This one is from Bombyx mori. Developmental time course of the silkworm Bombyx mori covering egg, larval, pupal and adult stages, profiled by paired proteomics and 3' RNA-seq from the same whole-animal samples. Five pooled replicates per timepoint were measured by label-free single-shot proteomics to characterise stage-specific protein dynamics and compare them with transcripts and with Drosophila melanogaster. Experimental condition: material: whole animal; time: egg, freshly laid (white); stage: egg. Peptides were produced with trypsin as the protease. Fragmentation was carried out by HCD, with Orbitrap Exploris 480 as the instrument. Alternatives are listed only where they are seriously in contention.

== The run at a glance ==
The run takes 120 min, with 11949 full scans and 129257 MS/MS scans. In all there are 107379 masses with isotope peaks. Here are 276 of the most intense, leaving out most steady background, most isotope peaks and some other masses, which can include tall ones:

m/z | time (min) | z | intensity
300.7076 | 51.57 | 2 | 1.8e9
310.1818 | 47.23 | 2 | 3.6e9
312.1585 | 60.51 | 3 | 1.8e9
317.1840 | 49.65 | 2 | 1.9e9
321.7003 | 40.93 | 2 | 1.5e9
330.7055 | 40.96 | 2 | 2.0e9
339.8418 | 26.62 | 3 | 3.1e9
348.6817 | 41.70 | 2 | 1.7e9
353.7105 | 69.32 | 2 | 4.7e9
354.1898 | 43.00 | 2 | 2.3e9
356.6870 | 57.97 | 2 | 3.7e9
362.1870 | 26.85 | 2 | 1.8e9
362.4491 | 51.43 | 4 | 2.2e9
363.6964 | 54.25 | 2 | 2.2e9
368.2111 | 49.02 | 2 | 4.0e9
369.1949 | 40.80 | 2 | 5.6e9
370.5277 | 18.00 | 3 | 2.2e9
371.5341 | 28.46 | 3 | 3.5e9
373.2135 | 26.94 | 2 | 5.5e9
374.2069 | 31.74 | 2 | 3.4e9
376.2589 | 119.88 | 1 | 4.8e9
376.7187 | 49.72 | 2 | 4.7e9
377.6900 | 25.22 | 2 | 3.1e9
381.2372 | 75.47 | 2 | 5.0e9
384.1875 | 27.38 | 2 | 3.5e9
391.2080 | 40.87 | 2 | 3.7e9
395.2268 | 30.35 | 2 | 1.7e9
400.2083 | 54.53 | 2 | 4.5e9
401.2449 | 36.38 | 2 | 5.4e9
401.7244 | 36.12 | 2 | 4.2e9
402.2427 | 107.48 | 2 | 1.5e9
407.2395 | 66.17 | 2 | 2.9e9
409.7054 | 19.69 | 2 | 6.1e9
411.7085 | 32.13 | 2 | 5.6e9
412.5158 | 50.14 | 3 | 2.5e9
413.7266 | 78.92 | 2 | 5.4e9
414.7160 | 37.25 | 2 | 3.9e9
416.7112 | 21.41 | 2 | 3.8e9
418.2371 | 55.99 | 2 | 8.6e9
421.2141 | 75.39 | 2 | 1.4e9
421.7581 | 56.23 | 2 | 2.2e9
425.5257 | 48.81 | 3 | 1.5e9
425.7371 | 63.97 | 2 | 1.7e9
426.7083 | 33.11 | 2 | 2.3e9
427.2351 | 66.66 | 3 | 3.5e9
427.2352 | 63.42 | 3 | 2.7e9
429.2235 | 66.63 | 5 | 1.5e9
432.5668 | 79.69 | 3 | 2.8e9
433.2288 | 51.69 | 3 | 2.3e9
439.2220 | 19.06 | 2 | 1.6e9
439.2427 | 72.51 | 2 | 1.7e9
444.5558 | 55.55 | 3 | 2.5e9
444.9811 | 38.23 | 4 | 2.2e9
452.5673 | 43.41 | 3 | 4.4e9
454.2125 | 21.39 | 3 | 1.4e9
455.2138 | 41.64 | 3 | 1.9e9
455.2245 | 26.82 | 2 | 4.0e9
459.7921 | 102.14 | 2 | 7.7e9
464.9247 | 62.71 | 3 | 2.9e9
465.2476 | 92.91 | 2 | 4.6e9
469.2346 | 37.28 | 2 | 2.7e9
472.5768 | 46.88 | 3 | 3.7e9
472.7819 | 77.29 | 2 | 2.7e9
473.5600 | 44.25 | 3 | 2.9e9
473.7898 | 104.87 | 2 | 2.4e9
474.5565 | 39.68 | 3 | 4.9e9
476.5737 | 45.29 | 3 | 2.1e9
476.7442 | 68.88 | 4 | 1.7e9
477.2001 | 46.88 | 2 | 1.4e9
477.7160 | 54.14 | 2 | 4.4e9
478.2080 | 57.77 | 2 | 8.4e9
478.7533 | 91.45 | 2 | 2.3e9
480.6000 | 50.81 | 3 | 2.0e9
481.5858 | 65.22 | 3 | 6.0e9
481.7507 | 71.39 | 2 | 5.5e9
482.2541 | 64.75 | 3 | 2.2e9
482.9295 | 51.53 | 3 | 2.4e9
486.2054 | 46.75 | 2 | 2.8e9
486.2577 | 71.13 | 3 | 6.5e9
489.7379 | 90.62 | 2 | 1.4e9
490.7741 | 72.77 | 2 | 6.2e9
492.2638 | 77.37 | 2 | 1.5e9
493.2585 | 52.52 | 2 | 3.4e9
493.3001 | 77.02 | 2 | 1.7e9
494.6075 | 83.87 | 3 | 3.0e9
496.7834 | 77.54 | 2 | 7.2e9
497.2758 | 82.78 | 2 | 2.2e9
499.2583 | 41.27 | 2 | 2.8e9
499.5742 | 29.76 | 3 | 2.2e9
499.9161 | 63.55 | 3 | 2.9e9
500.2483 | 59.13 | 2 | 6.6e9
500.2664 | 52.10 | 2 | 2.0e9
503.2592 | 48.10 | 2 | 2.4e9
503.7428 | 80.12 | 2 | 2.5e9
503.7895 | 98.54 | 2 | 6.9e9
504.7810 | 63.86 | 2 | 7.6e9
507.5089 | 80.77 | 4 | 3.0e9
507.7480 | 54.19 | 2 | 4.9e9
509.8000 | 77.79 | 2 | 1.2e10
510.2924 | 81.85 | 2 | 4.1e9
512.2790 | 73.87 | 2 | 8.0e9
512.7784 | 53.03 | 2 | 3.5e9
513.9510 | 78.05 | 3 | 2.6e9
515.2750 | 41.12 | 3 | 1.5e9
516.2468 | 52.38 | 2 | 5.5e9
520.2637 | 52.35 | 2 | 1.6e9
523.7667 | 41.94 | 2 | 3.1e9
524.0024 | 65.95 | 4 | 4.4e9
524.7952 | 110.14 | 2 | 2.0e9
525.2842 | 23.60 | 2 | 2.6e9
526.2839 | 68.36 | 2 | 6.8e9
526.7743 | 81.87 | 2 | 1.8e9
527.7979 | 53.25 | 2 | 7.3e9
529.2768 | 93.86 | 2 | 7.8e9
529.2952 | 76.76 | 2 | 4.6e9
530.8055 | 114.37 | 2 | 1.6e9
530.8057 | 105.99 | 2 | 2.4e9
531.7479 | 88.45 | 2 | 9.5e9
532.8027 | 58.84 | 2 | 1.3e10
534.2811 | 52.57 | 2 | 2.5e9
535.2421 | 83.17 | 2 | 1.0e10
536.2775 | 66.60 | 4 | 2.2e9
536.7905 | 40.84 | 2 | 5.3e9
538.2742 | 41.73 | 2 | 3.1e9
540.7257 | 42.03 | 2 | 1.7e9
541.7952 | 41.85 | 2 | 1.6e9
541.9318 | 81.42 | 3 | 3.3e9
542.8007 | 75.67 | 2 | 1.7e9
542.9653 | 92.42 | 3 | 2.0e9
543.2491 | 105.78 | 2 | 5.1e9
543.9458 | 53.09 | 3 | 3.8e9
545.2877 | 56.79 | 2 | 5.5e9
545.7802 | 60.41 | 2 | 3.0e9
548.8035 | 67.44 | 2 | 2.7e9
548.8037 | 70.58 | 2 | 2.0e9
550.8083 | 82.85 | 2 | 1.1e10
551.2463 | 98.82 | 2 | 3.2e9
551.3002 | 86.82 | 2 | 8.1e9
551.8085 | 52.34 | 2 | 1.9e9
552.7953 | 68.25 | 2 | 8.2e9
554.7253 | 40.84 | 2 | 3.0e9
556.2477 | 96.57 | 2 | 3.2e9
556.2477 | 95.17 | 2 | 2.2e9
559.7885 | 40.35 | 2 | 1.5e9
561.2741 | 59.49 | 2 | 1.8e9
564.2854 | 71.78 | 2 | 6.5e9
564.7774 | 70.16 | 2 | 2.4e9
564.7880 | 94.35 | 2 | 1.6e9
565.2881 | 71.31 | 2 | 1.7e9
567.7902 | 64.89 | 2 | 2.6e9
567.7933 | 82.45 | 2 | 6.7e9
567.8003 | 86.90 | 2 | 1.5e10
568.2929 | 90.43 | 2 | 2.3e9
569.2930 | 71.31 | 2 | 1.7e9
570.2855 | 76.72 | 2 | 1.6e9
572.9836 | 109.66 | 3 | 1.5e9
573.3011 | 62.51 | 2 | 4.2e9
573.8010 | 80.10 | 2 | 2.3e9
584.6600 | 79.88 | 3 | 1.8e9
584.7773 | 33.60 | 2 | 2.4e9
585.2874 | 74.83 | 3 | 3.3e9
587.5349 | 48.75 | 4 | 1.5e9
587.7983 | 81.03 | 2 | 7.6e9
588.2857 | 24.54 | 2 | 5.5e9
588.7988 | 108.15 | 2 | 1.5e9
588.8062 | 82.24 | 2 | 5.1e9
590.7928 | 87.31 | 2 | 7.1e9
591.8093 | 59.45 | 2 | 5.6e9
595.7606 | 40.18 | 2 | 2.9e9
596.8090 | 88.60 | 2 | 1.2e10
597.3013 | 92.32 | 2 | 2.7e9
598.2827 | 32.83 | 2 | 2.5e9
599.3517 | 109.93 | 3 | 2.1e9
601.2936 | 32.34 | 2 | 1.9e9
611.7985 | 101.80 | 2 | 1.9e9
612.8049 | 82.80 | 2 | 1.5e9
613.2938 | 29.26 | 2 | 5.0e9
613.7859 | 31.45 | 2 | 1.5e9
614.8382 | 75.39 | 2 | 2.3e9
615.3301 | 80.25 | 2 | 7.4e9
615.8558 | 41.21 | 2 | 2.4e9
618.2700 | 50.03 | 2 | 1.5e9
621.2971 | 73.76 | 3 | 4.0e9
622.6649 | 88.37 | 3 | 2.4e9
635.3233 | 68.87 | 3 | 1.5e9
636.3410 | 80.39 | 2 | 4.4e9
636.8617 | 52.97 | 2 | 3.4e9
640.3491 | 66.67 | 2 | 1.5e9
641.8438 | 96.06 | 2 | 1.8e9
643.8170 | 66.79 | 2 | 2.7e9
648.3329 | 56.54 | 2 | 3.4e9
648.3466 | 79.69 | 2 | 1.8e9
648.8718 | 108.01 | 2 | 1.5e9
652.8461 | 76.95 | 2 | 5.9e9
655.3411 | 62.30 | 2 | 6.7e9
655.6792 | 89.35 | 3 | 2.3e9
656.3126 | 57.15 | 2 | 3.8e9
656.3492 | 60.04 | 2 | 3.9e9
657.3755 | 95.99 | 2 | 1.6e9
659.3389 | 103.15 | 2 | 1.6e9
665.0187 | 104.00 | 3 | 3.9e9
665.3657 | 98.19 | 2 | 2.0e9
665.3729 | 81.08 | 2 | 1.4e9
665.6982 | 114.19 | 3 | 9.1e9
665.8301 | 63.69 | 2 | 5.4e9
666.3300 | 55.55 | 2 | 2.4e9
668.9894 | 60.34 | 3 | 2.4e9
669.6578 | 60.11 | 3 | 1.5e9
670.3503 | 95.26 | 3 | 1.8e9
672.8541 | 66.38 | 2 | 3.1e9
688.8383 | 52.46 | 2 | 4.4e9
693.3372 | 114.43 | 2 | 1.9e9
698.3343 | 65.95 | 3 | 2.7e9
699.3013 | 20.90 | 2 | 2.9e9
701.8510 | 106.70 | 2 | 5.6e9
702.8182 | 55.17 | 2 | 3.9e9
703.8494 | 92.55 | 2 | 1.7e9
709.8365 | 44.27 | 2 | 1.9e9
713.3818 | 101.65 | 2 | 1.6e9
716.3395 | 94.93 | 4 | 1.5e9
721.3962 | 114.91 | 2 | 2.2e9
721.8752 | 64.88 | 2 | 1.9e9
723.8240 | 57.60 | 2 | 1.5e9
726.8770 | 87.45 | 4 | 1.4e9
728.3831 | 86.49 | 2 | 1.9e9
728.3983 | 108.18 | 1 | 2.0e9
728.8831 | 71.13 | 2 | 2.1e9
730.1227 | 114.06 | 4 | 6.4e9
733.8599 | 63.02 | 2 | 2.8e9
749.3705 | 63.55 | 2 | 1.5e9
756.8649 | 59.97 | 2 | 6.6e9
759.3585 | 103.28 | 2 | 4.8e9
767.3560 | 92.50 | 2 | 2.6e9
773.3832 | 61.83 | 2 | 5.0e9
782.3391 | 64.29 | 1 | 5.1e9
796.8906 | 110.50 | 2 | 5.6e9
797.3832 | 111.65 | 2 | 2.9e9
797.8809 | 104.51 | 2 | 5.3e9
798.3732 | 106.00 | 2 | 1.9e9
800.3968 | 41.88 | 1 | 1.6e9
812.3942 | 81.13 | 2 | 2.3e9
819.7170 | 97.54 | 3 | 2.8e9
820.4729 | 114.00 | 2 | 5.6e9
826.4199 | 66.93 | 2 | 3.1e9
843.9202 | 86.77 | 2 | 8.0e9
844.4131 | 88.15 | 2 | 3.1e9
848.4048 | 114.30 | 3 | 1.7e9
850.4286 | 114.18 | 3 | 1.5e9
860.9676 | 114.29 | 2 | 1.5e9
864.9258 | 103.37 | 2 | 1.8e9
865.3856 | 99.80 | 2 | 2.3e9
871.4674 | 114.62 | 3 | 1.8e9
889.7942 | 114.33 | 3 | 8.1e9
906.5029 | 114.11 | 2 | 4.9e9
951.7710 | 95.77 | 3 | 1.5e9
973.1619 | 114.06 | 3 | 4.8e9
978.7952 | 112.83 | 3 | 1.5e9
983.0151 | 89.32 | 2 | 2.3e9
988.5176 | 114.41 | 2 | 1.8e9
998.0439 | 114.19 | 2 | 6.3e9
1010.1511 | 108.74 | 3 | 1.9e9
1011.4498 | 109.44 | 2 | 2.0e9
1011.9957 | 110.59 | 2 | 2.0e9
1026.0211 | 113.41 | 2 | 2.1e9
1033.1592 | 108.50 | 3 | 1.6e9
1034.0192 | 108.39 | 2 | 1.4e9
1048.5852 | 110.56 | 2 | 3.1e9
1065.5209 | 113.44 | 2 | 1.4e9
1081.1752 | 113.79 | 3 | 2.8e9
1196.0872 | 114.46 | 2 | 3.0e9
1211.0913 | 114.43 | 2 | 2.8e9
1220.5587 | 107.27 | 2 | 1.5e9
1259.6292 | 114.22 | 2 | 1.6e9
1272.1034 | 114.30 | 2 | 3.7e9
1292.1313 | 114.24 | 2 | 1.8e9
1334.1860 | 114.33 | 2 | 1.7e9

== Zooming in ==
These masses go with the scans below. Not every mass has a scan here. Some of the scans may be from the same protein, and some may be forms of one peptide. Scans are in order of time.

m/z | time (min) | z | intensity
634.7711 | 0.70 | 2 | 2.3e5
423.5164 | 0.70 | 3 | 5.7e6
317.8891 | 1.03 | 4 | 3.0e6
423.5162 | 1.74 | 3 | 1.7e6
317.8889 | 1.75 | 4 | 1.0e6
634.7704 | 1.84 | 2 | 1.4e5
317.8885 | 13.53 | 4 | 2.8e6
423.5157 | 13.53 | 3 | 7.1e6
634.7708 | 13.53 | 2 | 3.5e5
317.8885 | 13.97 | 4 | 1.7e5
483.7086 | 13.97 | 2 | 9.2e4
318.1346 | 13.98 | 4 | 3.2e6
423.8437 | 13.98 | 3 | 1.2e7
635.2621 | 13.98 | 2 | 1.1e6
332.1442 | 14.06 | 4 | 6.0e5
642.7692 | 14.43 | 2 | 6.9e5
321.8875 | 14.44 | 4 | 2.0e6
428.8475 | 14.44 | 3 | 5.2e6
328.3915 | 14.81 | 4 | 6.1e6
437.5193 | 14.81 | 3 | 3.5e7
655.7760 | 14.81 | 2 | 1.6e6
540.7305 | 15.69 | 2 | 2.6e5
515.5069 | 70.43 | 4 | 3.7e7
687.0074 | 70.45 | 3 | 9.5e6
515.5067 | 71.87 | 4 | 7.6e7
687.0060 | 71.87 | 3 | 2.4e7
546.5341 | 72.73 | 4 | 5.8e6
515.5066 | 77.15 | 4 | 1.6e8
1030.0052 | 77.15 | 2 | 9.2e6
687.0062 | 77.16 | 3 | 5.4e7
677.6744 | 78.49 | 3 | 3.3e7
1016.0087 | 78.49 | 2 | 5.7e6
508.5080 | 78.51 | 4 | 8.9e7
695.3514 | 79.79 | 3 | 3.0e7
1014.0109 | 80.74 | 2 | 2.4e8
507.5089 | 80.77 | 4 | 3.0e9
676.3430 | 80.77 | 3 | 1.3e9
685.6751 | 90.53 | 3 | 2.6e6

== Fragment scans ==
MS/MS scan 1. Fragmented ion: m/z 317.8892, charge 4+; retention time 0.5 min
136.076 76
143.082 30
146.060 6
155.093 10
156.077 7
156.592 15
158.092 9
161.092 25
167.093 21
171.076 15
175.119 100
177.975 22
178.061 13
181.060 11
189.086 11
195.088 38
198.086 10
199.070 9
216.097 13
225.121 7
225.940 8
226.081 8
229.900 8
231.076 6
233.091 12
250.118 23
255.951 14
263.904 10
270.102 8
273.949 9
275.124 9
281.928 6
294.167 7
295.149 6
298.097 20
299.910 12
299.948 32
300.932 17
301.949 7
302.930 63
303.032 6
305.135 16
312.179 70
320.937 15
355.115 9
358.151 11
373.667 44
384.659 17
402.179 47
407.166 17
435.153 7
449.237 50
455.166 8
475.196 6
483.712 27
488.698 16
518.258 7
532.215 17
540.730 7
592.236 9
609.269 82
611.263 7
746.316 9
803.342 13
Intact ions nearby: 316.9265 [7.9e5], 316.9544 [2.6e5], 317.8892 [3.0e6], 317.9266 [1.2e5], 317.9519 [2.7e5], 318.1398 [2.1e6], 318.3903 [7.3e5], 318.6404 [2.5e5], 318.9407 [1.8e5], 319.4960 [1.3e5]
Best match: STNYGHC[Carbamidomethyl]HHR - 99%
Protein: Vitellogenin (VG, Q27309)
Annotation:
136.076	imm(Y)
156.592	y2++
158.092	y1-NH3+
161.092	a2+
167.093	GH-CO internal
171.076	b2-H2O+
175.119	y1+
189.086	b2+
195.088	GH internal
198.086	TN-H2O internal
216.097	TN internal
225.121	y3++
270.102	HC[Carbamidomethyl]-CO internal
275.124	HH internal
294.167	y2-H2O+
295.149	y2-NH3+
298.097	HC[Carbamidomethyl] internal
305.135	y4++
312.179	y2+
355.115	GHC[Carbamidomethyl] internal
358.151	YGH internal
373.667	y5++
402.179	y6++
435.153	HC[Carbamidomethyl]H internal
449.237	y3+
475.196	y7-NH3++
483.712	y7++
532.215	y8-NH3++
540.730	y8++
592.236	y4-NH3+
609.269	y4+
746.316	y5+
803.342	y6+

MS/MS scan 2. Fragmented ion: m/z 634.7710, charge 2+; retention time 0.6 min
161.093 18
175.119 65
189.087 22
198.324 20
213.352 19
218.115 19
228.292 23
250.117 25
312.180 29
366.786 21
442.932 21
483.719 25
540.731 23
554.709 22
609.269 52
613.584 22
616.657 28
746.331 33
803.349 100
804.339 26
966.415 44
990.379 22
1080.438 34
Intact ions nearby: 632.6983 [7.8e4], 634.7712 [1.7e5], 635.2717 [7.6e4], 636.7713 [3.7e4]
The same neutral mass as scan 1, at another charge and at about the same time. Recurring here: that scan's b2+, y1+, y2+, y4+, y5+, y6+ and y8++.
Best match: STNYGHC[Carbamidomethyl]HHR - 99%
Protein: Vitellogenin (VG, Q27309)
Annotation:
161.093	a2+
175.119	y1+
189.087	b2+
312.180	y2+
540.731	y8++
609.269	y4+
746.331	y5+
803.349	y6+
966.415	y7+

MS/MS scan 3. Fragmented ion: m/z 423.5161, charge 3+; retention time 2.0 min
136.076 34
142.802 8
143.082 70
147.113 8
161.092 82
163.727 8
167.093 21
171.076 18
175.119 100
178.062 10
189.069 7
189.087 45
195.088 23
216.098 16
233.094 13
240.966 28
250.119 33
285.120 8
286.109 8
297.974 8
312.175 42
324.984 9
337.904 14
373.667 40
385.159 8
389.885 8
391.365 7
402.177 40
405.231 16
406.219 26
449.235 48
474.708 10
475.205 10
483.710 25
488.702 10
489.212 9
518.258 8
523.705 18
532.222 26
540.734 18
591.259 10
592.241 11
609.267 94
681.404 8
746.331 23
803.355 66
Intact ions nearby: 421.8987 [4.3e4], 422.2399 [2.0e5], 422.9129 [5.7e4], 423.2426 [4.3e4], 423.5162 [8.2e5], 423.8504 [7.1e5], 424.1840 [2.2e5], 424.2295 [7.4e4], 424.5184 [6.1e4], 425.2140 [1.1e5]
The same neutral mass as scan 2, in a different charge state. Shared peaks include that scan's b2+, y1+, y2+, y4+, y5+, y6+ and y8++.
Best match: STNYGHC[Carbamidomethyl]HHR - 99%
Protein: Vitellogenin (VG, Q27309)
Annotation:
136.076	imm(Y)
161.092	a2+
167.093	GH-CO internal
171.076	b2-H2O+
175.119	y1+
189.087	b2+
195.088	GH internal
216.098	TN internal
285.120	b3-H2O+
312.175	y2+
373.667	y5++
402.177	y6++
449.235	y3+
475.205	y7-NH3++
483.710	y7++
532.222	y8-NH3++
540.734	y8++
591.259	y9++
592.241	y4-NH3+
609.267	y4+
746.331	y5+
803.355	y6+

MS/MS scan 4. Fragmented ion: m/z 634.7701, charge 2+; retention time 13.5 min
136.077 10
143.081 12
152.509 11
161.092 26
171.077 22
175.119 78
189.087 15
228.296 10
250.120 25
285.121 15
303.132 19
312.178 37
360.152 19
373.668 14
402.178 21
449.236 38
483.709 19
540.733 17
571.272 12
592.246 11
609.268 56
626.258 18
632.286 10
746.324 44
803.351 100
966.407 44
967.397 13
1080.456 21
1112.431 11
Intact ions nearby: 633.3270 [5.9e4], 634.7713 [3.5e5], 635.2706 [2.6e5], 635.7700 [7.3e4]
The same neutral mass as scan 3, at another charge, but 11 min later. Recurring here: scan 3's y3+, y4+, y5+, y5++, y6+, y6++, y7++ and y8++.
Best match: STNYGHC[Carbamidomethyl]HHR - 99%
Protein: Vitellogenin (VG, Q27309)
Annotation:
136.077	imm(Y)
161.092	a2+
171.077	b2-H2O+
175.119	y1+
189.087	b2+
285.121	b3-H2O+
303.132	b3+
312.178	y2+
373.668	y5++
402.178	y6++
449.236	y3+
483.709	y7++
540.733	y8++
592.246	y4-NH3+
609.268	y4+
626.258	prec-NH3++
746.324	y5+
803.351	y6+
966.407	y7+
1080.456	y8+

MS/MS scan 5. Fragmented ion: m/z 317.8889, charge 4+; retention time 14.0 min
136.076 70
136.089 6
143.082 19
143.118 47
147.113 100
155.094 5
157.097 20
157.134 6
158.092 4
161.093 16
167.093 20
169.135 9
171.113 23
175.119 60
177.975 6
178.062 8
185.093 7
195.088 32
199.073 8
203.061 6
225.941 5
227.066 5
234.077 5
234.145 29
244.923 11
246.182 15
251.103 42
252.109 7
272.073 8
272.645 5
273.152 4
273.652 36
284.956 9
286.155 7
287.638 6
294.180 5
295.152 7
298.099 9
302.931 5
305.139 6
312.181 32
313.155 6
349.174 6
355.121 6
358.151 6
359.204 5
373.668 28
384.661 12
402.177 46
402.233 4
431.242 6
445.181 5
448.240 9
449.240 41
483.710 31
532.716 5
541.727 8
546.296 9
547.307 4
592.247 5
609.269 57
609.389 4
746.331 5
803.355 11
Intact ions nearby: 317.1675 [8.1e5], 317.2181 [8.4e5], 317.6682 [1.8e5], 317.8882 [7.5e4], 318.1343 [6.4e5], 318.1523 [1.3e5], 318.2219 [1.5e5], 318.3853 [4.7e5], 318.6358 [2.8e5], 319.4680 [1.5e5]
The same neutral mass as scan 3, at another charge, but 12 min later. The peaks in common include that scan's y2+, y3+, y4+, y5+, y5++, y6+, y6++ and y7++.
Best match: STNYGHC[Carbamidomethyl]HHR - 99%
Protein: Vitellogenin (VG, Q27309)
Annotation:
136.076	imm(Y)
158.092	y1-NH3+
161.093	a2+
167.093	GH-CO internal
175.119	y1+
195.088	GH internal
295.152	y2-NH3+
298.099	HC[Carbamidomethyl] internal
305.139	y4++
312.181	y2+
355.121	GHC[Carbamidomethyl] internal
358.151	YGH internal
373.668	y5++
402.177	y6++
449.240	y3+
483.710	y7++
592.247	y4-NH3+
609.269	y4+
746.331	y5+
803.355	y6+

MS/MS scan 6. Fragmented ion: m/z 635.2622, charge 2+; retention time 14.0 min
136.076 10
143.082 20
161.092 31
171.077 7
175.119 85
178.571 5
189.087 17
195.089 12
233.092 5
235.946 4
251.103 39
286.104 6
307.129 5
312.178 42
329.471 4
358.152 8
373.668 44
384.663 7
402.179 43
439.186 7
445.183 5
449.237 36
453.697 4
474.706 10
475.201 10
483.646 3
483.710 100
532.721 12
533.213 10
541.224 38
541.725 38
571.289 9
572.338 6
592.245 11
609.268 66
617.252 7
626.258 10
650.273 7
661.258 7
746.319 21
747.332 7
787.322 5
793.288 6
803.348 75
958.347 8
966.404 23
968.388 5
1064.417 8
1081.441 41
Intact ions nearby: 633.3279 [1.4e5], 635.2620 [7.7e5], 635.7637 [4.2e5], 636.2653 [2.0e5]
Compared with scan 1, this peptide measures about 0.98 Da heavier. The peaks in common include scan 1's y1+, y2+, y3+, y4+, y5++, y6+, y6++ and y7++. Moved by the same mass, divided by the ion's charge: that scan's y8++ to 541.224.
Best match: STN[Deamidated]YGHC[Carbamidomethyl]HHR - 99%
Protein: Vitellogenin (VG, Q27309)
Annotation:
136.076	imm(Y)
161.092	a2+
171.077	b2-H2O+
175.119	y1+
189.087	b2+
195.089	GH internal
286.104	b3-H2O+
312.178	y2+
358.152	YGH internal
373.668	y5++
402.179	y6++
449.237	y3+
475.201	y7-NH3++
483.710	y7++
541.224	y8++
541.725	y8++ isotope
592.245	y4-NH3+
609.268	y4+
626.258	prec-H2O++
661.258	b6+
803.348	y6+
958.347	b8+
966.404	y7+
1064.417	y8-NH3+
1081.441	y8+

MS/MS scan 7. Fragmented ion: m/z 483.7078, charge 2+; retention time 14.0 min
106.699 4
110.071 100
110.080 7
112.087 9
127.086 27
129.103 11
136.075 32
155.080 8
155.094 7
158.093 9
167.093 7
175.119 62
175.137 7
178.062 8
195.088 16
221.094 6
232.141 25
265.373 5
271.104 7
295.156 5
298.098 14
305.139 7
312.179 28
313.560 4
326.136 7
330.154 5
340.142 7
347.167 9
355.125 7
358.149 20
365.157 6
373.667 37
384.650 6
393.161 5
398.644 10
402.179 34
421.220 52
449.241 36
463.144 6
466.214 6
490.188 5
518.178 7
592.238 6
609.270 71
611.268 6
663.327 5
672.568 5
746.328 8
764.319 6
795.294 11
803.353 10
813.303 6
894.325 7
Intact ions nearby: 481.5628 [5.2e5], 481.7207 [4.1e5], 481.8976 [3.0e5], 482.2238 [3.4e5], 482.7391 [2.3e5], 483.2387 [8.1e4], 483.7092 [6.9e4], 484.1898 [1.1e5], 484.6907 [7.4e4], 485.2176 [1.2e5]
Relative to scan 4, this peptide measures about 302.12 Da lighter. The peaks in common include scan 4's y1+, y2+, y3+, y4+, y5+, y5++, y6+ and y6++.
Best match: YGHC[Carbamidomethyl]HHR - 99%
Protein: Vitellogenin (VG, Q27309)
Annotation:
110.071	imm(H)
112.087	imm(R-NH3)
136.075	imm(Y)
158.093	y1-NH3+
167.093	GH-CO internal
175.119	y1+
195.088	GH internal
221.094	b2+
295.156	y2-NH3+
298.098	HC[Carbamidomethyl] internal
305.139	y4++
312.179	y2+
330.154	a3+
340.142	b3-H2O+
358.149	b3+
365.157	y5-NH3++
373.667	y5++
402.179	y6++
449.241	y3+
490.188	a4+
518.178	b4+
592.238	y4-NH3+
609.270	y4+
746.328	y5+
803.353	y6+

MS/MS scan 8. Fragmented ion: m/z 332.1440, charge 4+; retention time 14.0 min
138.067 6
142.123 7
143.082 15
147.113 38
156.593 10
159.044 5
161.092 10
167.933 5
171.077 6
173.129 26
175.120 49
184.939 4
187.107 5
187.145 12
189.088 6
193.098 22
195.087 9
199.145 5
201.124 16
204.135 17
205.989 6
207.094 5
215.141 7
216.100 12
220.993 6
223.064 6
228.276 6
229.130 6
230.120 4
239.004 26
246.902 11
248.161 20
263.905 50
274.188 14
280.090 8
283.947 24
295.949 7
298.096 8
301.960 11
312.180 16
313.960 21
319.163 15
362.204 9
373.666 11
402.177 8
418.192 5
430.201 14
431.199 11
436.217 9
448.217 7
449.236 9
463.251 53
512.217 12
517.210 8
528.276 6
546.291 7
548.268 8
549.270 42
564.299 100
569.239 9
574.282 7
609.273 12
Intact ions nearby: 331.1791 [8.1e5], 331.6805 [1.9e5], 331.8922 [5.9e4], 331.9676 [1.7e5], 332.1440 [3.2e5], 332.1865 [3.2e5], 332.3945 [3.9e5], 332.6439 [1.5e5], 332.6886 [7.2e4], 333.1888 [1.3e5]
Against scan 1, this peptide measures about 57.02 Da heavier. Shared peaks include scan 1's b2+, y1+, y2+, y2++, y3+ and y4+. Shifted by that mass, divided by the ion's charge: that scan's y5++ to 402.177, y7++ to 512.217, y8++ to 569.239.
Best match: STNYGH[Carbamidomethyl]C[Carbamidomethyl]HHR - 60%
Protein: Vitellogenin (VG, Q27309), if the peptide is right
Annotation:
156.593	y2++
161.092	a2+
171.077	b2-H2O+
175.120	y1+
189.088	b2+
312.180	y2+
402.177	y5++
449.236	y3+
512.217	y7++
569.239	y8++
609.273	y4+

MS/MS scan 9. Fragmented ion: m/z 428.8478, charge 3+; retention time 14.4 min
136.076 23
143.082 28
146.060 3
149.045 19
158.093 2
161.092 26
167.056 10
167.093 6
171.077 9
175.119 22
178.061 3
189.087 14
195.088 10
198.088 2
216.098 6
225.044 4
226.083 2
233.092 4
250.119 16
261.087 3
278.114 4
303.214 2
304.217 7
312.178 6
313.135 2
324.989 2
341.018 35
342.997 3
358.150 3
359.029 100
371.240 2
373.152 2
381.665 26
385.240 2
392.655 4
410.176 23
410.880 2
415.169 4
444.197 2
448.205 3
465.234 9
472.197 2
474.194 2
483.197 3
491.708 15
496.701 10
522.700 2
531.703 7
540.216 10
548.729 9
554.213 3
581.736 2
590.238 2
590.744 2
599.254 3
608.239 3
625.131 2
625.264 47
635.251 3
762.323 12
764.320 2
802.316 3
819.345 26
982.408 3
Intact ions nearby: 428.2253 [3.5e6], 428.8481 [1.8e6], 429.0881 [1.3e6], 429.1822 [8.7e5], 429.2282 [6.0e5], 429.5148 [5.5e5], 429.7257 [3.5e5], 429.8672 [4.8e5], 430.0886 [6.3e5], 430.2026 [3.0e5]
Against scan 1, the neutral mass is about 15.99 Da heavier. Shared peaks include scan 1's b2+, y1+ and y2+. Shifted by that mass, divided by the ion's charge: that scan's y3+ to 465.234, y4+ to 625.264, y4++ to 313.135, y5+ to 762.323, y5++ to 381.665.
Best match: STNYGHC[Carbamidomethyl]H[Oxidation]HR - 85%
Protein: Vitellogenin (VG, Q27309)
Annotation:
136.076	imm(Y)
158.093	y1-NH3+
161.092	a2+
167.093	GH-CO internal
171.077	b2-H2O+
175.119	y1+
189.087	b2+
195.088	GH internal
198.088	TN-H2O internal
216.098	TN internal
250.119	NY-CO internal
278.114	NY internal
312.178	y2+
313.135	y4++
358.150	YGH internal
373.152	y5-NH3++
381.665	y5++
410.176	y6++
448.205	y3-NH3+
465.234	y3+
472.197	NYGH internal
483.197	y7-NH3++
491.708	y7++
540.216	y8-NH3++
548.729	y8++
590.744	y9-NH3++
599.254	y9++
608.239	y4-NH3+
625.264	y4+
762.323	y5+
802.316	y6-NH3+
819.345	y6+
982.408	y7+

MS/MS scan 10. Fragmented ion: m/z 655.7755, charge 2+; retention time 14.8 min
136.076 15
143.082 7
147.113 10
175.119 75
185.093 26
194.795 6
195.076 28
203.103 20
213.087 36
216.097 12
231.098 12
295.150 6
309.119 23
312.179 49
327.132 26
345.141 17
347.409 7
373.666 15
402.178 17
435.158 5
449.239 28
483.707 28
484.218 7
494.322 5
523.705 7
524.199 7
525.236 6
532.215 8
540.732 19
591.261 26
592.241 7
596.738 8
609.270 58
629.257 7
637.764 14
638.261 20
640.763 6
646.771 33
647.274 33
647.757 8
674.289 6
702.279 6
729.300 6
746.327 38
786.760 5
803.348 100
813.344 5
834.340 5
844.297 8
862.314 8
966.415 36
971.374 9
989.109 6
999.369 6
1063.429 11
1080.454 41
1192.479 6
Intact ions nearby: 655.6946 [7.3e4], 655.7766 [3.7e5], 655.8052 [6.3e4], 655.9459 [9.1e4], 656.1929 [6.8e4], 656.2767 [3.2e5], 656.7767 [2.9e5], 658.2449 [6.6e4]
Relative to scan 1, this peptide measures about 42.01 Da heavier. Recurring here: that scan's y3+, y4+, y5+, y5++, y6+, y6++, y7++ and y8++. Moved by the same mass: scan 1's b2+ to 231.098.
Best match: [Acetyl]-STNYGHC[Carbamidomethyl]HHR - 90%
Protein: Vitellogenin (VG, Q27309)
Annotation:
136.076	imm(Y)
175.119	y1+
203.103	a2+
213.087	b2-H2O+
216.097	TN internal
231.098	b2+
295.150	y2-NH3+
312.179	y2+
327.132	b3-H2O+
345.141	b3+
373.666	y5++
402.178	y6++
435.158	HC[Carbamidomethyl]H internal
449.239	y3+
483.707	y7++
532.215	y8-NH3++
540.732	y8++
591.261	y9++
592.241	y4-NH3+
609.270	y4+
646.771	prec-H2O++
647.274	prec-H2O++ isotope
674.289	a6+
702.279	b6+
729.300	y5-NH3+
746.327	y5+
803.348	y6+
844.297	b7-H2O+
862.314	b7+
966.415	y7+
971.374	a8+
999.369	b8+
1063.429	y8-NH3+
1080.454	y8+

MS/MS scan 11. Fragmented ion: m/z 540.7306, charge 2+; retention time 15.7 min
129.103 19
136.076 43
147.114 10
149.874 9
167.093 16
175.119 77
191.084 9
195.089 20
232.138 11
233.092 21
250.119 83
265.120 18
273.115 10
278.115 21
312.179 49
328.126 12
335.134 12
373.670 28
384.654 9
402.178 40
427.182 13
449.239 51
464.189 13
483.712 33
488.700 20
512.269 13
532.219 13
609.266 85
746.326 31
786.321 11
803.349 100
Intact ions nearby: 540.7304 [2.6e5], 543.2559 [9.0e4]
Compared with scan 7, this peptide measures about 114.05 Da heavier. Recurring here: that scan's y1+, y2+, y3+, y4+, y5+, y5++, y6+ and y6++. Shifted by that mass: that scan's b2+ to 335.134 (b3+ here).
Best match: NYGHC[Carbamidomethyl]HHR - 99%
Protein: Vitellogenin (VG, Q27309)
Annotation:
136.076	imm(Y)
167.093	GH-CO internal
175.119	y1+
195.089	GH internal
250.119	a2+
278.115	b2+
312.179	y2+
335.134	b3+
373.670	y5++
402.178	y6++
449.239	y3+
483.712	y7++
532.219	prec-NH3++
609.266	y4+
746.326	y5+
786.321	y6-NH3+
803.349	y6+

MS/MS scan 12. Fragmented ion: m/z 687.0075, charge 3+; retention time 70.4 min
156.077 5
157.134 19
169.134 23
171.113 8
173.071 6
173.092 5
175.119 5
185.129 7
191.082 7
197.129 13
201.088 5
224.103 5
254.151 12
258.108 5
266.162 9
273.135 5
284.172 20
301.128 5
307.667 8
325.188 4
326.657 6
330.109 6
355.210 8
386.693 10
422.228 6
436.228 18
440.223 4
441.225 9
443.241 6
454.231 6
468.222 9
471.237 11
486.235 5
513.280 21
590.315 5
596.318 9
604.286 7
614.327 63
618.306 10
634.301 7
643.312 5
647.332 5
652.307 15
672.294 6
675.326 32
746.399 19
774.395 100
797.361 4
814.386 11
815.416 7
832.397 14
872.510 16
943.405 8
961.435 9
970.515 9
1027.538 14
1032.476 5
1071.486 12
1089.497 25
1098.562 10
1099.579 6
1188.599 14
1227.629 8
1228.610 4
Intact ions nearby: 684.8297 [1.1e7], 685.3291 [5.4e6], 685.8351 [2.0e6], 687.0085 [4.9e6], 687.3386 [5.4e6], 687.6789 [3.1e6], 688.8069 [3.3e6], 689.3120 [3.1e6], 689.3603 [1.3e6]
Best match: VAYHFGVPVGAEW[Dioxidation]TGTAHK - 90%
Protein: Vitellogenin (VG, Q27309)
Annotation:
169.134	VP-CO internal
171.113	b2+
173.092	TA internal
197.129	VP internal
201.088	AE internal
254.151	GVP internal
258.108	GAE internal
266.162	y2-H2O+
273.135	YH-CO internal
284.172	y2+
301.128	YH internal
307.667	y6++
325.188	PVGA internal
355.210	y3+
436.228	b8++
441.225	HFGV internal
443.241	a4+
454.231	PVGAE internal
471.237	b4+
513.280	y5+
596.318	y6-H2O+
614.327	y6+
618.306	b5+
643.312	y12++
647.332	a6+
675.326	b6+
746.399	a7+
774.395	b7+
814.386	y7-H2O+
832.397	y7+
961.435	y8+
970.515	b9+
1027.538	b10+
1032.476	y9+
1071.486	y10-H2O+
1089.497	y10+
1227.629	b12+

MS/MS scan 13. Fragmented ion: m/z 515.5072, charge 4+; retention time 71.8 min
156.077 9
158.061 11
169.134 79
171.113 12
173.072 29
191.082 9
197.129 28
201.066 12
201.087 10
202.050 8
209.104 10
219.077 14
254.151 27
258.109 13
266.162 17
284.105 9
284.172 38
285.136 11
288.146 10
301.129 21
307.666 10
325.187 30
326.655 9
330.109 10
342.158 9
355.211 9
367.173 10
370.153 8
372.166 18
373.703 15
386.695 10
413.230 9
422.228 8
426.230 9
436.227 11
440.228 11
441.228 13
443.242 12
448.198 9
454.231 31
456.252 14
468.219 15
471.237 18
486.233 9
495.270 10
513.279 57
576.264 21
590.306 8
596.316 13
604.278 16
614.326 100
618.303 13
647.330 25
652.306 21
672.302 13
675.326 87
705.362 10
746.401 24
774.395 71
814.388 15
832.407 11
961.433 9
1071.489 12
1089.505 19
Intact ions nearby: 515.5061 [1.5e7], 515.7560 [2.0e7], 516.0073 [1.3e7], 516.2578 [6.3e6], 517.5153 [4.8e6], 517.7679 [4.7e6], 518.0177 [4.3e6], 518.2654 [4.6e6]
The same neutral mass as scan 12, in a different charge state. Shared peaks include scan 12's b8++, y2+, y3+, y5+, y6+, y6++, y8+ and y10+.
Best match: VAYHFGVPVGAEW[Dioxidation]TGTAHK - 90%
Protein: Vitellogenin (VG, Q27309)
Annotation:
169.134	VP-CO internal
171.113	b2+
197.129	VP internal
201.087	AE internal
209.104	AH internal
254.151	GVP internal
258.109	GAE internal
266.162	y2-H2O+
284.172	y2+
285.136	HF internal
301.129	YH internal
307.666	y6++
325.187	PVGA internal
342.158	HFG internal
355.211	y3+
367.173	GTAH internal
372.166	AYH internal
436.227	b8++
441.228	HFGV internal
443.242	a4+
448.198	YHF internal
454.231	PVGAE internal
456.252	y4+
471.237	b4+
495.270	y5-H2O+
513.279	y5+
590.306	a5+
596.316	y6-H2O+
614.326	y6+
618.303	b5+
647.330	a6+
672.302	PVGAEW[Dioxidation] internal
675.326	b6+
746.401	a7+
774.395	b7+
814.388	y7-H2O+
961.433	y8+
1071.489	y10-H2O+
1089.505	y10+

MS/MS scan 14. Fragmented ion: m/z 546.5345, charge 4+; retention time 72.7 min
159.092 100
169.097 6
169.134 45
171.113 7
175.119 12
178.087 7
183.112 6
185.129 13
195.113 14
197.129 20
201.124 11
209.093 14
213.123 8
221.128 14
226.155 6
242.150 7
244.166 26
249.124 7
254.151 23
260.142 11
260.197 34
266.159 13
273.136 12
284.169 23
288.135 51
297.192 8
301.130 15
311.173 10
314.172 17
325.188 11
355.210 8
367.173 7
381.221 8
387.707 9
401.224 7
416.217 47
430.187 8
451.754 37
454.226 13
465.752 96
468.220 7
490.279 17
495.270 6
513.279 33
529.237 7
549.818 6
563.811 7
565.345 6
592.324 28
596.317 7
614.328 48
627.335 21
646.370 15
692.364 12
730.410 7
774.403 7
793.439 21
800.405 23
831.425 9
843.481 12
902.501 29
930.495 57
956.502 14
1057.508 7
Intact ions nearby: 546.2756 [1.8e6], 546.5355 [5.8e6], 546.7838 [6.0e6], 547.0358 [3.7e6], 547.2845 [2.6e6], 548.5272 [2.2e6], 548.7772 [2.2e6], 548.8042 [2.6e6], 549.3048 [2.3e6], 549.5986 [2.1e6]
Relative to scan 12, this peptide measures about 124.11 Da heavier. The peaks in common include scan 12's y2+, y3+, y5+ and y6+.
Best match: RVAYHFGVPVGAEWTGTAHK - 99%
Protein: Vitellogenin (VG, Q27309)
Annotation:
159.092	imm(W)
169.134	VP-CO internal
171.113	VA internal
197.129	VP internal
254.151	GVP internal
273.136	YH-CO internal
284.169	y2+
288.135	WT internal
301.130	YH internal
314.172	b5++
325.188	PVGA internal
355.210	y3+
367.173	GTAH internal
387.707	b6++
416.217	b7++
465.752	b8++
490.279	b4+
495.270	y5-H2O+
513.279	y5+
563.811	b10++
592.324	b11++
596.317	y6-H2O+
614.328	y6+
627.335	b5+
692.364	b13++
774.403	b6+
800.405	y7+
831.425	b7+
902.501	a8+
930.495	b8+
1057.508	y10+

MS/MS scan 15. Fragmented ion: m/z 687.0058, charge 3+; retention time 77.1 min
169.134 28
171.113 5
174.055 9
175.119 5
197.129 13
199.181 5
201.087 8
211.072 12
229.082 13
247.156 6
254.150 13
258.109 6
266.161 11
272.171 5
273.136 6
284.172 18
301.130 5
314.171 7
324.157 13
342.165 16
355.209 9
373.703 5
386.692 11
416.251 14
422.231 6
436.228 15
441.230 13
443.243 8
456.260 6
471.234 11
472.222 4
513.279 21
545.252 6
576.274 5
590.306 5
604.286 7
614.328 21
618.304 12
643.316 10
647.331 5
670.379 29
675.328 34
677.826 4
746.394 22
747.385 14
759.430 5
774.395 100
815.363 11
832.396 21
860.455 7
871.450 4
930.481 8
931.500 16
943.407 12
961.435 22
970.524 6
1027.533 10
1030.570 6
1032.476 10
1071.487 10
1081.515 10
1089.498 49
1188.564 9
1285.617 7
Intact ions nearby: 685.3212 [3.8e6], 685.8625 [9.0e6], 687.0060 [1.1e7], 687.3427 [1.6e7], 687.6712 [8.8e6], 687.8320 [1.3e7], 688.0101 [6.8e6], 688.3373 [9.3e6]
Same neutral mass as scan 13, at another charge, but 5 min later. Recurring here: that scan's b8++, y2+, y3+, y4+, y5+, y6+, y8+ and y10+.
Best match: VAYHFGVPVGAEW[Dioxidation]TGTAHK - 90%
Protein: Vitellogenin (VG, Q27309)
Annotation:
169.134	VP-CO internal
171.113	b2+
197.129	VP internal
201.087	AE internal
254.150	GVP internal
258.109	GAE internal
266.161	y2-H2O+
273.136	YH-CO internal
284.172	y2+
301.130	YH internal
355.209	y3+
436.228	b8++
443.243	a4+
456.260	y4+
471.234	b4+
472.222	y8-H2O++
513.279	y5+
545.252	y10++
590.306	a5+
614.328	y6+
618.304	b5+
643.316	y12++
647.331	a6+
675.328	b6+
774.395	b7+
815.363	y7-NH3+
832.396	y7+
871.450	b8+
961.435	y8+
970.524	b9+
1027.533	b10+
1032.476	y9+
1071.487	y10-H2O+
1089.498	y10+
1188.564	y11+
1285.617	y12+

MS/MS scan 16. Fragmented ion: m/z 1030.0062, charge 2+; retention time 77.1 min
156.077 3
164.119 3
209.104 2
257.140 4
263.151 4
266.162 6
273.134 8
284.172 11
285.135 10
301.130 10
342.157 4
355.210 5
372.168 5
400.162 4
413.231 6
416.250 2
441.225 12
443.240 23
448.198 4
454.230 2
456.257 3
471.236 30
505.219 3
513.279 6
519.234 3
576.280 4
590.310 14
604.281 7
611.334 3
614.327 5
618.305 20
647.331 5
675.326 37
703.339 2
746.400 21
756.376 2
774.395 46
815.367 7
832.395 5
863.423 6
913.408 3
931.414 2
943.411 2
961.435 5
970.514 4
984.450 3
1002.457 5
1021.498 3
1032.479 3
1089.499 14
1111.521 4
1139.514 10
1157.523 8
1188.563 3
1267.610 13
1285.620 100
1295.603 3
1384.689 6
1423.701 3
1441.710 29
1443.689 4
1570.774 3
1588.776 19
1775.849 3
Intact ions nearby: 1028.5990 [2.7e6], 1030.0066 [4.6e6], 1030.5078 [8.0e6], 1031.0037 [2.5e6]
The same neutral mass as scan 13, in a different charge state, but 5 min later. The peaks in common include scan 13's b7+, y2+, y3+, y4+, y5+, y6+, y8+ and y10+.
Best match: VAYHFGVPVGAEW[Dioxidation]TGTAHK - 90%
Protein: Vitellogenin (VG, Q27309)
Annotation:
209.104	AH internal
257.140	HF-CO internal
266.162	y2-H2O+
273.134	YH-CO internal
284.172	y2+
285.135	HF internal
301.130	YH internal
342.157	HFG internal
355.210	y3+
372.168	AYH internal
441.225	HFGV internal
443.240	a4+
448.198	YHF internal
454.230	PVGAE internal
456.257	y4+
471.236	b4+
505.219	YHFG internal
513.279	y5+
519.234	AYHF internal
590.310	a5+
614.327	y6+
618.305	b5+
647.331	a6+
675.326	b6+
746.400	a7+
774.395	b7+
815.367	y7-NH3+
832.395	y7+
863.423	y16++
961.435	y8+
970.514	b9+
1021.498	prec-NH3++
1032.479	y9+
1089.499	y10+
1188.563	y11+
1267.610	y12-H2O+
1285.620	y12+
1384.689	y13+
1423.701	y14-H2O+
1441.710	y14+
1570.774	y15-H2O+
1588.776	y15+
1775.849	b17+

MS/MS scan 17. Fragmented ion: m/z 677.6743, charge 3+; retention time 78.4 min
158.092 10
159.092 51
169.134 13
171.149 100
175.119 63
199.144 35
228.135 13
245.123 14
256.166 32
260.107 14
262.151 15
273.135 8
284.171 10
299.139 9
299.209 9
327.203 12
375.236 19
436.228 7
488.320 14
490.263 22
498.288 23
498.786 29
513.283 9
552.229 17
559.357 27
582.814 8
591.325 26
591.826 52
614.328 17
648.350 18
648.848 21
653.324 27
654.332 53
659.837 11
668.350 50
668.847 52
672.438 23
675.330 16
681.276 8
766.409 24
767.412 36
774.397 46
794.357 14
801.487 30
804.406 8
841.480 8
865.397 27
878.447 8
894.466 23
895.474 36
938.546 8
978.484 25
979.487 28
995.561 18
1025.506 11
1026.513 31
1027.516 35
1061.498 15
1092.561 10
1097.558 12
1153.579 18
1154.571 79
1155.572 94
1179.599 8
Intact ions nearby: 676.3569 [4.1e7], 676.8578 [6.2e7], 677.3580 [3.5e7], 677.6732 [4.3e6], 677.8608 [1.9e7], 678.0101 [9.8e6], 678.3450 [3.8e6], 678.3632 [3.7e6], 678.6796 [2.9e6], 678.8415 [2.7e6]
Best match: VAYHFGVPVGAEW[Trp->Kynurenin]TGTAHK - 40%
Protein: Vitellogenin (VG, Q27309), if the peptide is right
Annotation:
159.092	imm(W)
284.171	y2+
436.228	b8++
513.283	y5+
614.328	y6+
675.330	b6+
774.397	b7+
804.406	y7+
1027.516	b10+
1061.498	y10+

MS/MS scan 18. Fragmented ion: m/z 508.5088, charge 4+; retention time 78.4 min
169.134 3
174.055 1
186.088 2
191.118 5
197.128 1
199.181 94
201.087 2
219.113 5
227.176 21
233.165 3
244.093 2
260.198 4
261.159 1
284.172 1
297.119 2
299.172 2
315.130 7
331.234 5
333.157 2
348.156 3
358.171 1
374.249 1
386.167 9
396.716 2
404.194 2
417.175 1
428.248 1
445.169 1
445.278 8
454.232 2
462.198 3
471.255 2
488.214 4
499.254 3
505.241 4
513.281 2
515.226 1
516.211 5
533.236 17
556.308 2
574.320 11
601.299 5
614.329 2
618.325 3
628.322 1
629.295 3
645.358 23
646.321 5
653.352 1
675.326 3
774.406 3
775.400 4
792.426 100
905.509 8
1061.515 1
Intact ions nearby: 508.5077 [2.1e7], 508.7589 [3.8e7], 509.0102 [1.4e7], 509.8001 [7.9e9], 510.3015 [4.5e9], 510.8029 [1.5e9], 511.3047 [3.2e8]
Best match: VAYHFGVPVGAEW[Trp->Kynurenin]TGTAHK - 35%
Protein: Vitellogenin (VG, Q27309), if the peptide is right
Annotation:
284.172	y2+
513.281	y5+
614.329	y6+
675.326	b6+
774.406	b7+
1061.515	y10+

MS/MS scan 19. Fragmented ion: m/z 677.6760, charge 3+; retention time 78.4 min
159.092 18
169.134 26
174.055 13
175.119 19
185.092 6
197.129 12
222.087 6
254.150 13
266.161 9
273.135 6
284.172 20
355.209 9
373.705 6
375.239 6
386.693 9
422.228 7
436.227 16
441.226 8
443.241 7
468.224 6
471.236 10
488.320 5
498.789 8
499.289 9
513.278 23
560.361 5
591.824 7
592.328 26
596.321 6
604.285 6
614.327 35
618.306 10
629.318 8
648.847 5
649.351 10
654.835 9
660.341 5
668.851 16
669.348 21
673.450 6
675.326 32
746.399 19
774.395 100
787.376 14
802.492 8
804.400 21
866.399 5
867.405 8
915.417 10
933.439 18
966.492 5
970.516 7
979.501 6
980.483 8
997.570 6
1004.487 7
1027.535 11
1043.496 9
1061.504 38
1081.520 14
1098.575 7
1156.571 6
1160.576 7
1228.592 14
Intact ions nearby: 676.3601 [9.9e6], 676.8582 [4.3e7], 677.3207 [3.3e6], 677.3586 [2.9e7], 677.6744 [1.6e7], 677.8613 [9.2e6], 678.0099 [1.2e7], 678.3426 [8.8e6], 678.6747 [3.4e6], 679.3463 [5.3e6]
Relative to scan 15, the neutral mass is about 27.99 Da lighter. The peaks in common include scan 15's b7+, b8++, b9+, b10+, y2+, y3+, y5+ and y6+. Shifted by that mass: scan 15's y7+ to 804.400, y8+ to 933.439, y9+ to 1004.487, y10+ to 1061.504, y11+ to 1160.576.
Best match: VAYHFGVPVGAEW[Trp->Kynurenin]TGTAHK - 90%
Protein: Vitellogenin (VG, Q27309)
Annotation:
159.092	imm(W)
169.134	VP-CO internal
197.129	VP internal
254.150	GVP internal
266.161	y2-H2O+
284.172	y2+
355.209	y3+
436.227	b8++
441.226	HFGV internal
443.241	a4+
471.236	b4+
513.278	y5+
596.321	y6-H2O+
614.327	y6+
618.306	b5+
629.318	y12++
675.326	b6+
746.399	a7+
774.395	b7+
787.376	y7-NH3+
804.400	y7+
933.439	y8+
970.516	b9+
1004.487	y9+
1027.535	b10+
1043.496	y10-H2O+
1061.504	y10+
1098.575	b11+
1160.576	y11+

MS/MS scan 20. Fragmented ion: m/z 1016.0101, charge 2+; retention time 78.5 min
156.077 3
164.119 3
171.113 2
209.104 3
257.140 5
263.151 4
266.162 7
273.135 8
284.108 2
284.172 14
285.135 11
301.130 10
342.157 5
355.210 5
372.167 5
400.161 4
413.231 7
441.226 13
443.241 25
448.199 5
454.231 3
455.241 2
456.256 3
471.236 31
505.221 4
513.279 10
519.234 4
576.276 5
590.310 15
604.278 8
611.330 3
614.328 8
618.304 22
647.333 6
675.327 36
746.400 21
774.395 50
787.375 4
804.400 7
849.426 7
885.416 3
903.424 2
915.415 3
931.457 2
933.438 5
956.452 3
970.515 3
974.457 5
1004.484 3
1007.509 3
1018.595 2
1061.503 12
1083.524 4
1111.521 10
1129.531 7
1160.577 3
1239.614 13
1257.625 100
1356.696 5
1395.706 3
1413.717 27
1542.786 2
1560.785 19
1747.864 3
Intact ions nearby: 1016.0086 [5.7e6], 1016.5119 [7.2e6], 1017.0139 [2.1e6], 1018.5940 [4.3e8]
The same neutral mass as scan 19, at another charge and at about the same time. The peaks in common include scan 19's y3+, y5+, y6+, y7+, y8+, y9+, y10+ and y11+.
Best match: VAYHFGVPVGAEW[Trp->Kynurenin]TGTAHK - 90%
Protein: Vitellogenin (VG, Q27309)
Annotation:
171.113	b2+
209.104	AH internal
257.140	HF-CO internal
266.162	y2-H2O+
273.135	YH-CO internal
284.172	y2+
285.135	HF internal
301.130	YH internal
342.157	HFG internal
355.210	y3+
372.167	AYH internal
441.226	HFGV internal
443.241	a4+
448.199	YHF internal
454.231	PVGAE internal
456.256	y4+
471.236	b4+
505.221	YHFG internal
513.279	y5+
519.234	AYHF internal
590.310	a5+
614.328	y6+
618.304	b5+
647.333	a6+
675.327	b6+
746.400	a7+
774.395	b7+
787.375	y7-NH3+
804.400	y7+
849.426	y16++
933.438	y8+
970.515	b9+
1004.484	y9+
1061.503	y10+
1160.577	y11+
1239.614	y12-H2O+
1257.625	y12+
1356.696	y13+
1395.706	y14-H2O+
1413.717	y14+
1542.786	y15-H2O+
1560.785	y15+

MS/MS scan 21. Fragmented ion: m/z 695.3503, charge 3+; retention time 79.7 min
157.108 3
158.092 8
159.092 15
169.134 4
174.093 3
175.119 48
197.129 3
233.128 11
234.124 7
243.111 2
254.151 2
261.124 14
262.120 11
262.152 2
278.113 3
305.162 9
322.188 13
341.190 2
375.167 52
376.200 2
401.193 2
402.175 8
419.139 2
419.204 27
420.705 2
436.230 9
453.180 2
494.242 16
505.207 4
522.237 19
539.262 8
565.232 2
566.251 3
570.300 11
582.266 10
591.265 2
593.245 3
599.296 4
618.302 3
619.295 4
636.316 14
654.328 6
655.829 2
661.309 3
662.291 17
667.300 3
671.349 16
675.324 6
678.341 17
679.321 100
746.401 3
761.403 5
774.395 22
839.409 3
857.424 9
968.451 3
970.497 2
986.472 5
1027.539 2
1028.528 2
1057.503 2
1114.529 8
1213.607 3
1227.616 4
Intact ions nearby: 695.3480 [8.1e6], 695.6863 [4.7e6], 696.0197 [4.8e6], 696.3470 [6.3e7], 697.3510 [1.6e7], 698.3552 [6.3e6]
Compared with scan 12, the neutral mass is about 25.03 Da heavier. Shared peaks include scan 12's b5+, b6+, b7+, b8++, b10+ and b12+. Shifted by that mass, divided by the ion's charge: that scan's y7+ to 857.424, y8+ to 986.472, y9+ to 1057.503, y10+ to 1114.529, y12++ to 655.829.
Best match: VAYHFGVPVGAEWTGTAH[Carbamidomethyl]K - 65%; else VAYHFGVPVGAEWTGTAHK[Carbamidomethyl] - 10%
Positional isomers that this scan does not fully resolve.
Protein: Vitellogenin (VG, Q27309), if the peptide is right
Annotation (top candidate):
159.092	imm(W)
254.151	GVP internal
341.190	y2+
420.705	y7-NH3++
436.230	b8++
570.300	y5+
618.302	b5+
654.328	y6-NH3+
655.829	y12++
671.349	y6+
675.324	b6+
746.401	a7+
774.395	b7+
839.409	y7-H2O+
857.424	y7+
968.451	y8-H2O+
986.472	y8+
1027.539	b10+
1057.503	y9+
1114.529	y10+
1213.607	y11+
1227.616	b12+

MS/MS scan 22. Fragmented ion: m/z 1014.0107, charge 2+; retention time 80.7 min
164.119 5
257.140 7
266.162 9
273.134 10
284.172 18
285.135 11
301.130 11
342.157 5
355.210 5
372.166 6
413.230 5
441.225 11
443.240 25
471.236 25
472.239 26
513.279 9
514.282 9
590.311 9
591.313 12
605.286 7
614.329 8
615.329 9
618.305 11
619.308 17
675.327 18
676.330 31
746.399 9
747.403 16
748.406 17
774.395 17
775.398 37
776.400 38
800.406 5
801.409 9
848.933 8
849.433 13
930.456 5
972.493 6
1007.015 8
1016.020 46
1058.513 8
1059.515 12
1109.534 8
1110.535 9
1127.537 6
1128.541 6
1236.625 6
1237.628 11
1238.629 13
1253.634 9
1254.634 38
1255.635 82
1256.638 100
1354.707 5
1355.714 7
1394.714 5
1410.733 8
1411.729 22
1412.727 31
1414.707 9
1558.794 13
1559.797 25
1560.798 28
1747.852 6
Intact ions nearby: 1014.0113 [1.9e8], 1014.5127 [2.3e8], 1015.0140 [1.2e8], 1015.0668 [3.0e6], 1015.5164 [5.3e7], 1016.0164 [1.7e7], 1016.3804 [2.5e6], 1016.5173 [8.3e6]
Compared with scan 20, the neutral mass is about 4.00 Da lighter. The peaks in common include that scan's b4+, b5+, b6+, b7+, y2+, y3+, y5+ and y6+. Moved by the same mass: scan 20's y7+ to 800.406, y12+ to 1253.634.
Best match: VAYHFGVPVGAEWTGTAHK - 90%
Protein: Vitellogenin (VG, Q27309)
Annotation:
266.162	y2-H2O+
284.172	y2+
355.210	y3+
443.240	a4+
471.236	b4+
513.279	y5+
590.311	a5+
614.329	y6+
618.305	b5+
675.327	b6+
746.399	a7+
774.395	b7+
800.406	y7+
1253.634	y12+

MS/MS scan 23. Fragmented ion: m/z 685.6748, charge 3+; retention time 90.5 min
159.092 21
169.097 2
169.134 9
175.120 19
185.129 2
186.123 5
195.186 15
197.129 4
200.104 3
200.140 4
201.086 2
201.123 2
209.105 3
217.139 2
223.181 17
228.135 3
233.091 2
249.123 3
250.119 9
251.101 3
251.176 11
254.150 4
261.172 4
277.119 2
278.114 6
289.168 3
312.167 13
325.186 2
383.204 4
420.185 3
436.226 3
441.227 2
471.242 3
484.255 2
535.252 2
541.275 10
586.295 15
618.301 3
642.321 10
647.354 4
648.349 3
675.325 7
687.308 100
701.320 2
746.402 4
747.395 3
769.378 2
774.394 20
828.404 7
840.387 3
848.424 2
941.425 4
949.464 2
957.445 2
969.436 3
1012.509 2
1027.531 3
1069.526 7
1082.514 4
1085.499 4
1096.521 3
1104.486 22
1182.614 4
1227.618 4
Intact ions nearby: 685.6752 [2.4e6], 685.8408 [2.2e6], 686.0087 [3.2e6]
Best match: not identified

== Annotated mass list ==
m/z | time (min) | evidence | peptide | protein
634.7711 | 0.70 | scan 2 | STNYGHC[Carbamidomethyl]HHR | VG
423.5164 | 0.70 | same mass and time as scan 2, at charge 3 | STNYGHC[Carbamidomethyl]HHR | VG
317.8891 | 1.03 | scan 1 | STNYGHC[Carbamidomethyl]HHR | VG
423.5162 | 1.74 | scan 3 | STNYGHC[Carbamidomethyl]HHR | VG
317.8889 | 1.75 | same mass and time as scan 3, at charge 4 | STNYGHC[Carbamidomethyl]HHR | VG
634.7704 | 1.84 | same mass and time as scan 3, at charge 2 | STNYGHC[Carbamidomethyl]HHR | VG
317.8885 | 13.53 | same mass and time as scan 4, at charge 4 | STNYGHC[Carbamidomethyl]HHR | VG
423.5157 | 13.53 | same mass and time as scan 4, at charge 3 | STNYGHC[Carbamidomethyl]HHR | VG
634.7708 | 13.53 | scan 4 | STNYGHC[Carbamidomethyl]HHR | VG
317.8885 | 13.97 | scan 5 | STNYGHC[Carbamidomethyl]HHR | VG
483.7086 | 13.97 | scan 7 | YGHC[Carbamidomethyl]HHR | VG
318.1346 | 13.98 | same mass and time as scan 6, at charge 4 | STN[Deamidated]YGHC[Carbamidomethyl]HHR | VG
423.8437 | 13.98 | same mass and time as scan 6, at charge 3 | STN[Deamidated]YGHC[Carbamidomethyl]HHR | VG
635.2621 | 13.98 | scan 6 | STN[Deamidated]YGHC[Carbamidomethyl]HHR | VG
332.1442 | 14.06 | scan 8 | STNYGH[Carbamidomethyl]C[Carbamidomethyl]HHR (uncertain) | VG, if the peptide is right
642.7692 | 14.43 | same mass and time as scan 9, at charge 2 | STNYGHC[Carbamidomethyl]H[Oxidation]HR | VG
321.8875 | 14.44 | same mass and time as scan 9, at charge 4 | STNYGHC[Carbamidomethyl]H[Oxidation]HR | VG
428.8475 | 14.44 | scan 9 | STNYGHC[Carbamidomethyl]H[Oxidation]HR | VG
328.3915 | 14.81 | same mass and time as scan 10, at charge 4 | [Acetyl]-STNYGHC[Carbamidomethyl]HHR | VG
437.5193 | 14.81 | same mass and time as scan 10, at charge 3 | [Acetyl]-STNYGHC[Carbamidomethyl]HHR | VG
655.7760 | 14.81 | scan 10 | [Acetyl]-STNYGHC[Carbamidomethyl]HHR | VG
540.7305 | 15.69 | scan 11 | NYGHC[Carbamidomethyl]HHR | VG
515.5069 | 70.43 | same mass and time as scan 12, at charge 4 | VAYHFGVPVGAEW[Dioxidation]TGTAHK | VG
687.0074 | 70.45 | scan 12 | VAYHFGVPVGAEW[Dioxidation]TGTAHK | VG
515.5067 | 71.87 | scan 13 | VAYHFGVPVGAEW[Dioxidation]TGTAHK | VG
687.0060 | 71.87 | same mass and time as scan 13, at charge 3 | VAYHFGVPVGAEW[Dioxidation]TGTAHK | VG
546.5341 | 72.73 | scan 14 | RVAYHFGVPVGAEWTGTAHK | VG
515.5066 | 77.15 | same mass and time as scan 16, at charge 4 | VAYHFGVPVGAEW[Dioxidation]TGTAHK | VG
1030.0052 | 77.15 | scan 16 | VAYHFGVPVGAEW[Dioxidation]TGTAHK | VG
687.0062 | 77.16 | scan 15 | VAYHFGVPVGAEW[Dioxidation]TGTAHK | VG
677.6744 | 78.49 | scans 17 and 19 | VAYHFGVPVGAEW[Trp->Kynurenin]TGTAHK | VG
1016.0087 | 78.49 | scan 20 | VAYHFGVPVGAEW[Trp->Kynurenin]TGTAHK | VG
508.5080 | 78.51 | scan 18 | VAYHFGVPVGAEW[Trp->Kynurenin]TGTAHK (only a guess) | VG, if the peptide is right
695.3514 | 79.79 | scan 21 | VAYHFGVPVGAEWTGTAH[Carbamidomethyl]K (uncertain) | VG, if the peptide is right
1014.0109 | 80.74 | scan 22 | VAYHFGVPVGAEWTGTAHK | VG
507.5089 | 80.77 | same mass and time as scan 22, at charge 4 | VAYHFGVPVGAEWTGTAHK | VG
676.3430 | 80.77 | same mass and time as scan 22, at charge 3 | VAYHFGVPVGAEWTGTAHK | VG
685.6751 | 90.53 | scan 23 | no label | -

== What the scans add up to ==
- Scans 1, 2, 3, 4, 5, 6, 7, 9, 10, 11, 12, 13, 14, 15, 16, 19, 20 and 22: 5 peptides of Vitellogenin (VG, Q27309). These scans cover residues 216-244 of its 1782 residues. Scans 8, 17, 18 and 21 may belong here too.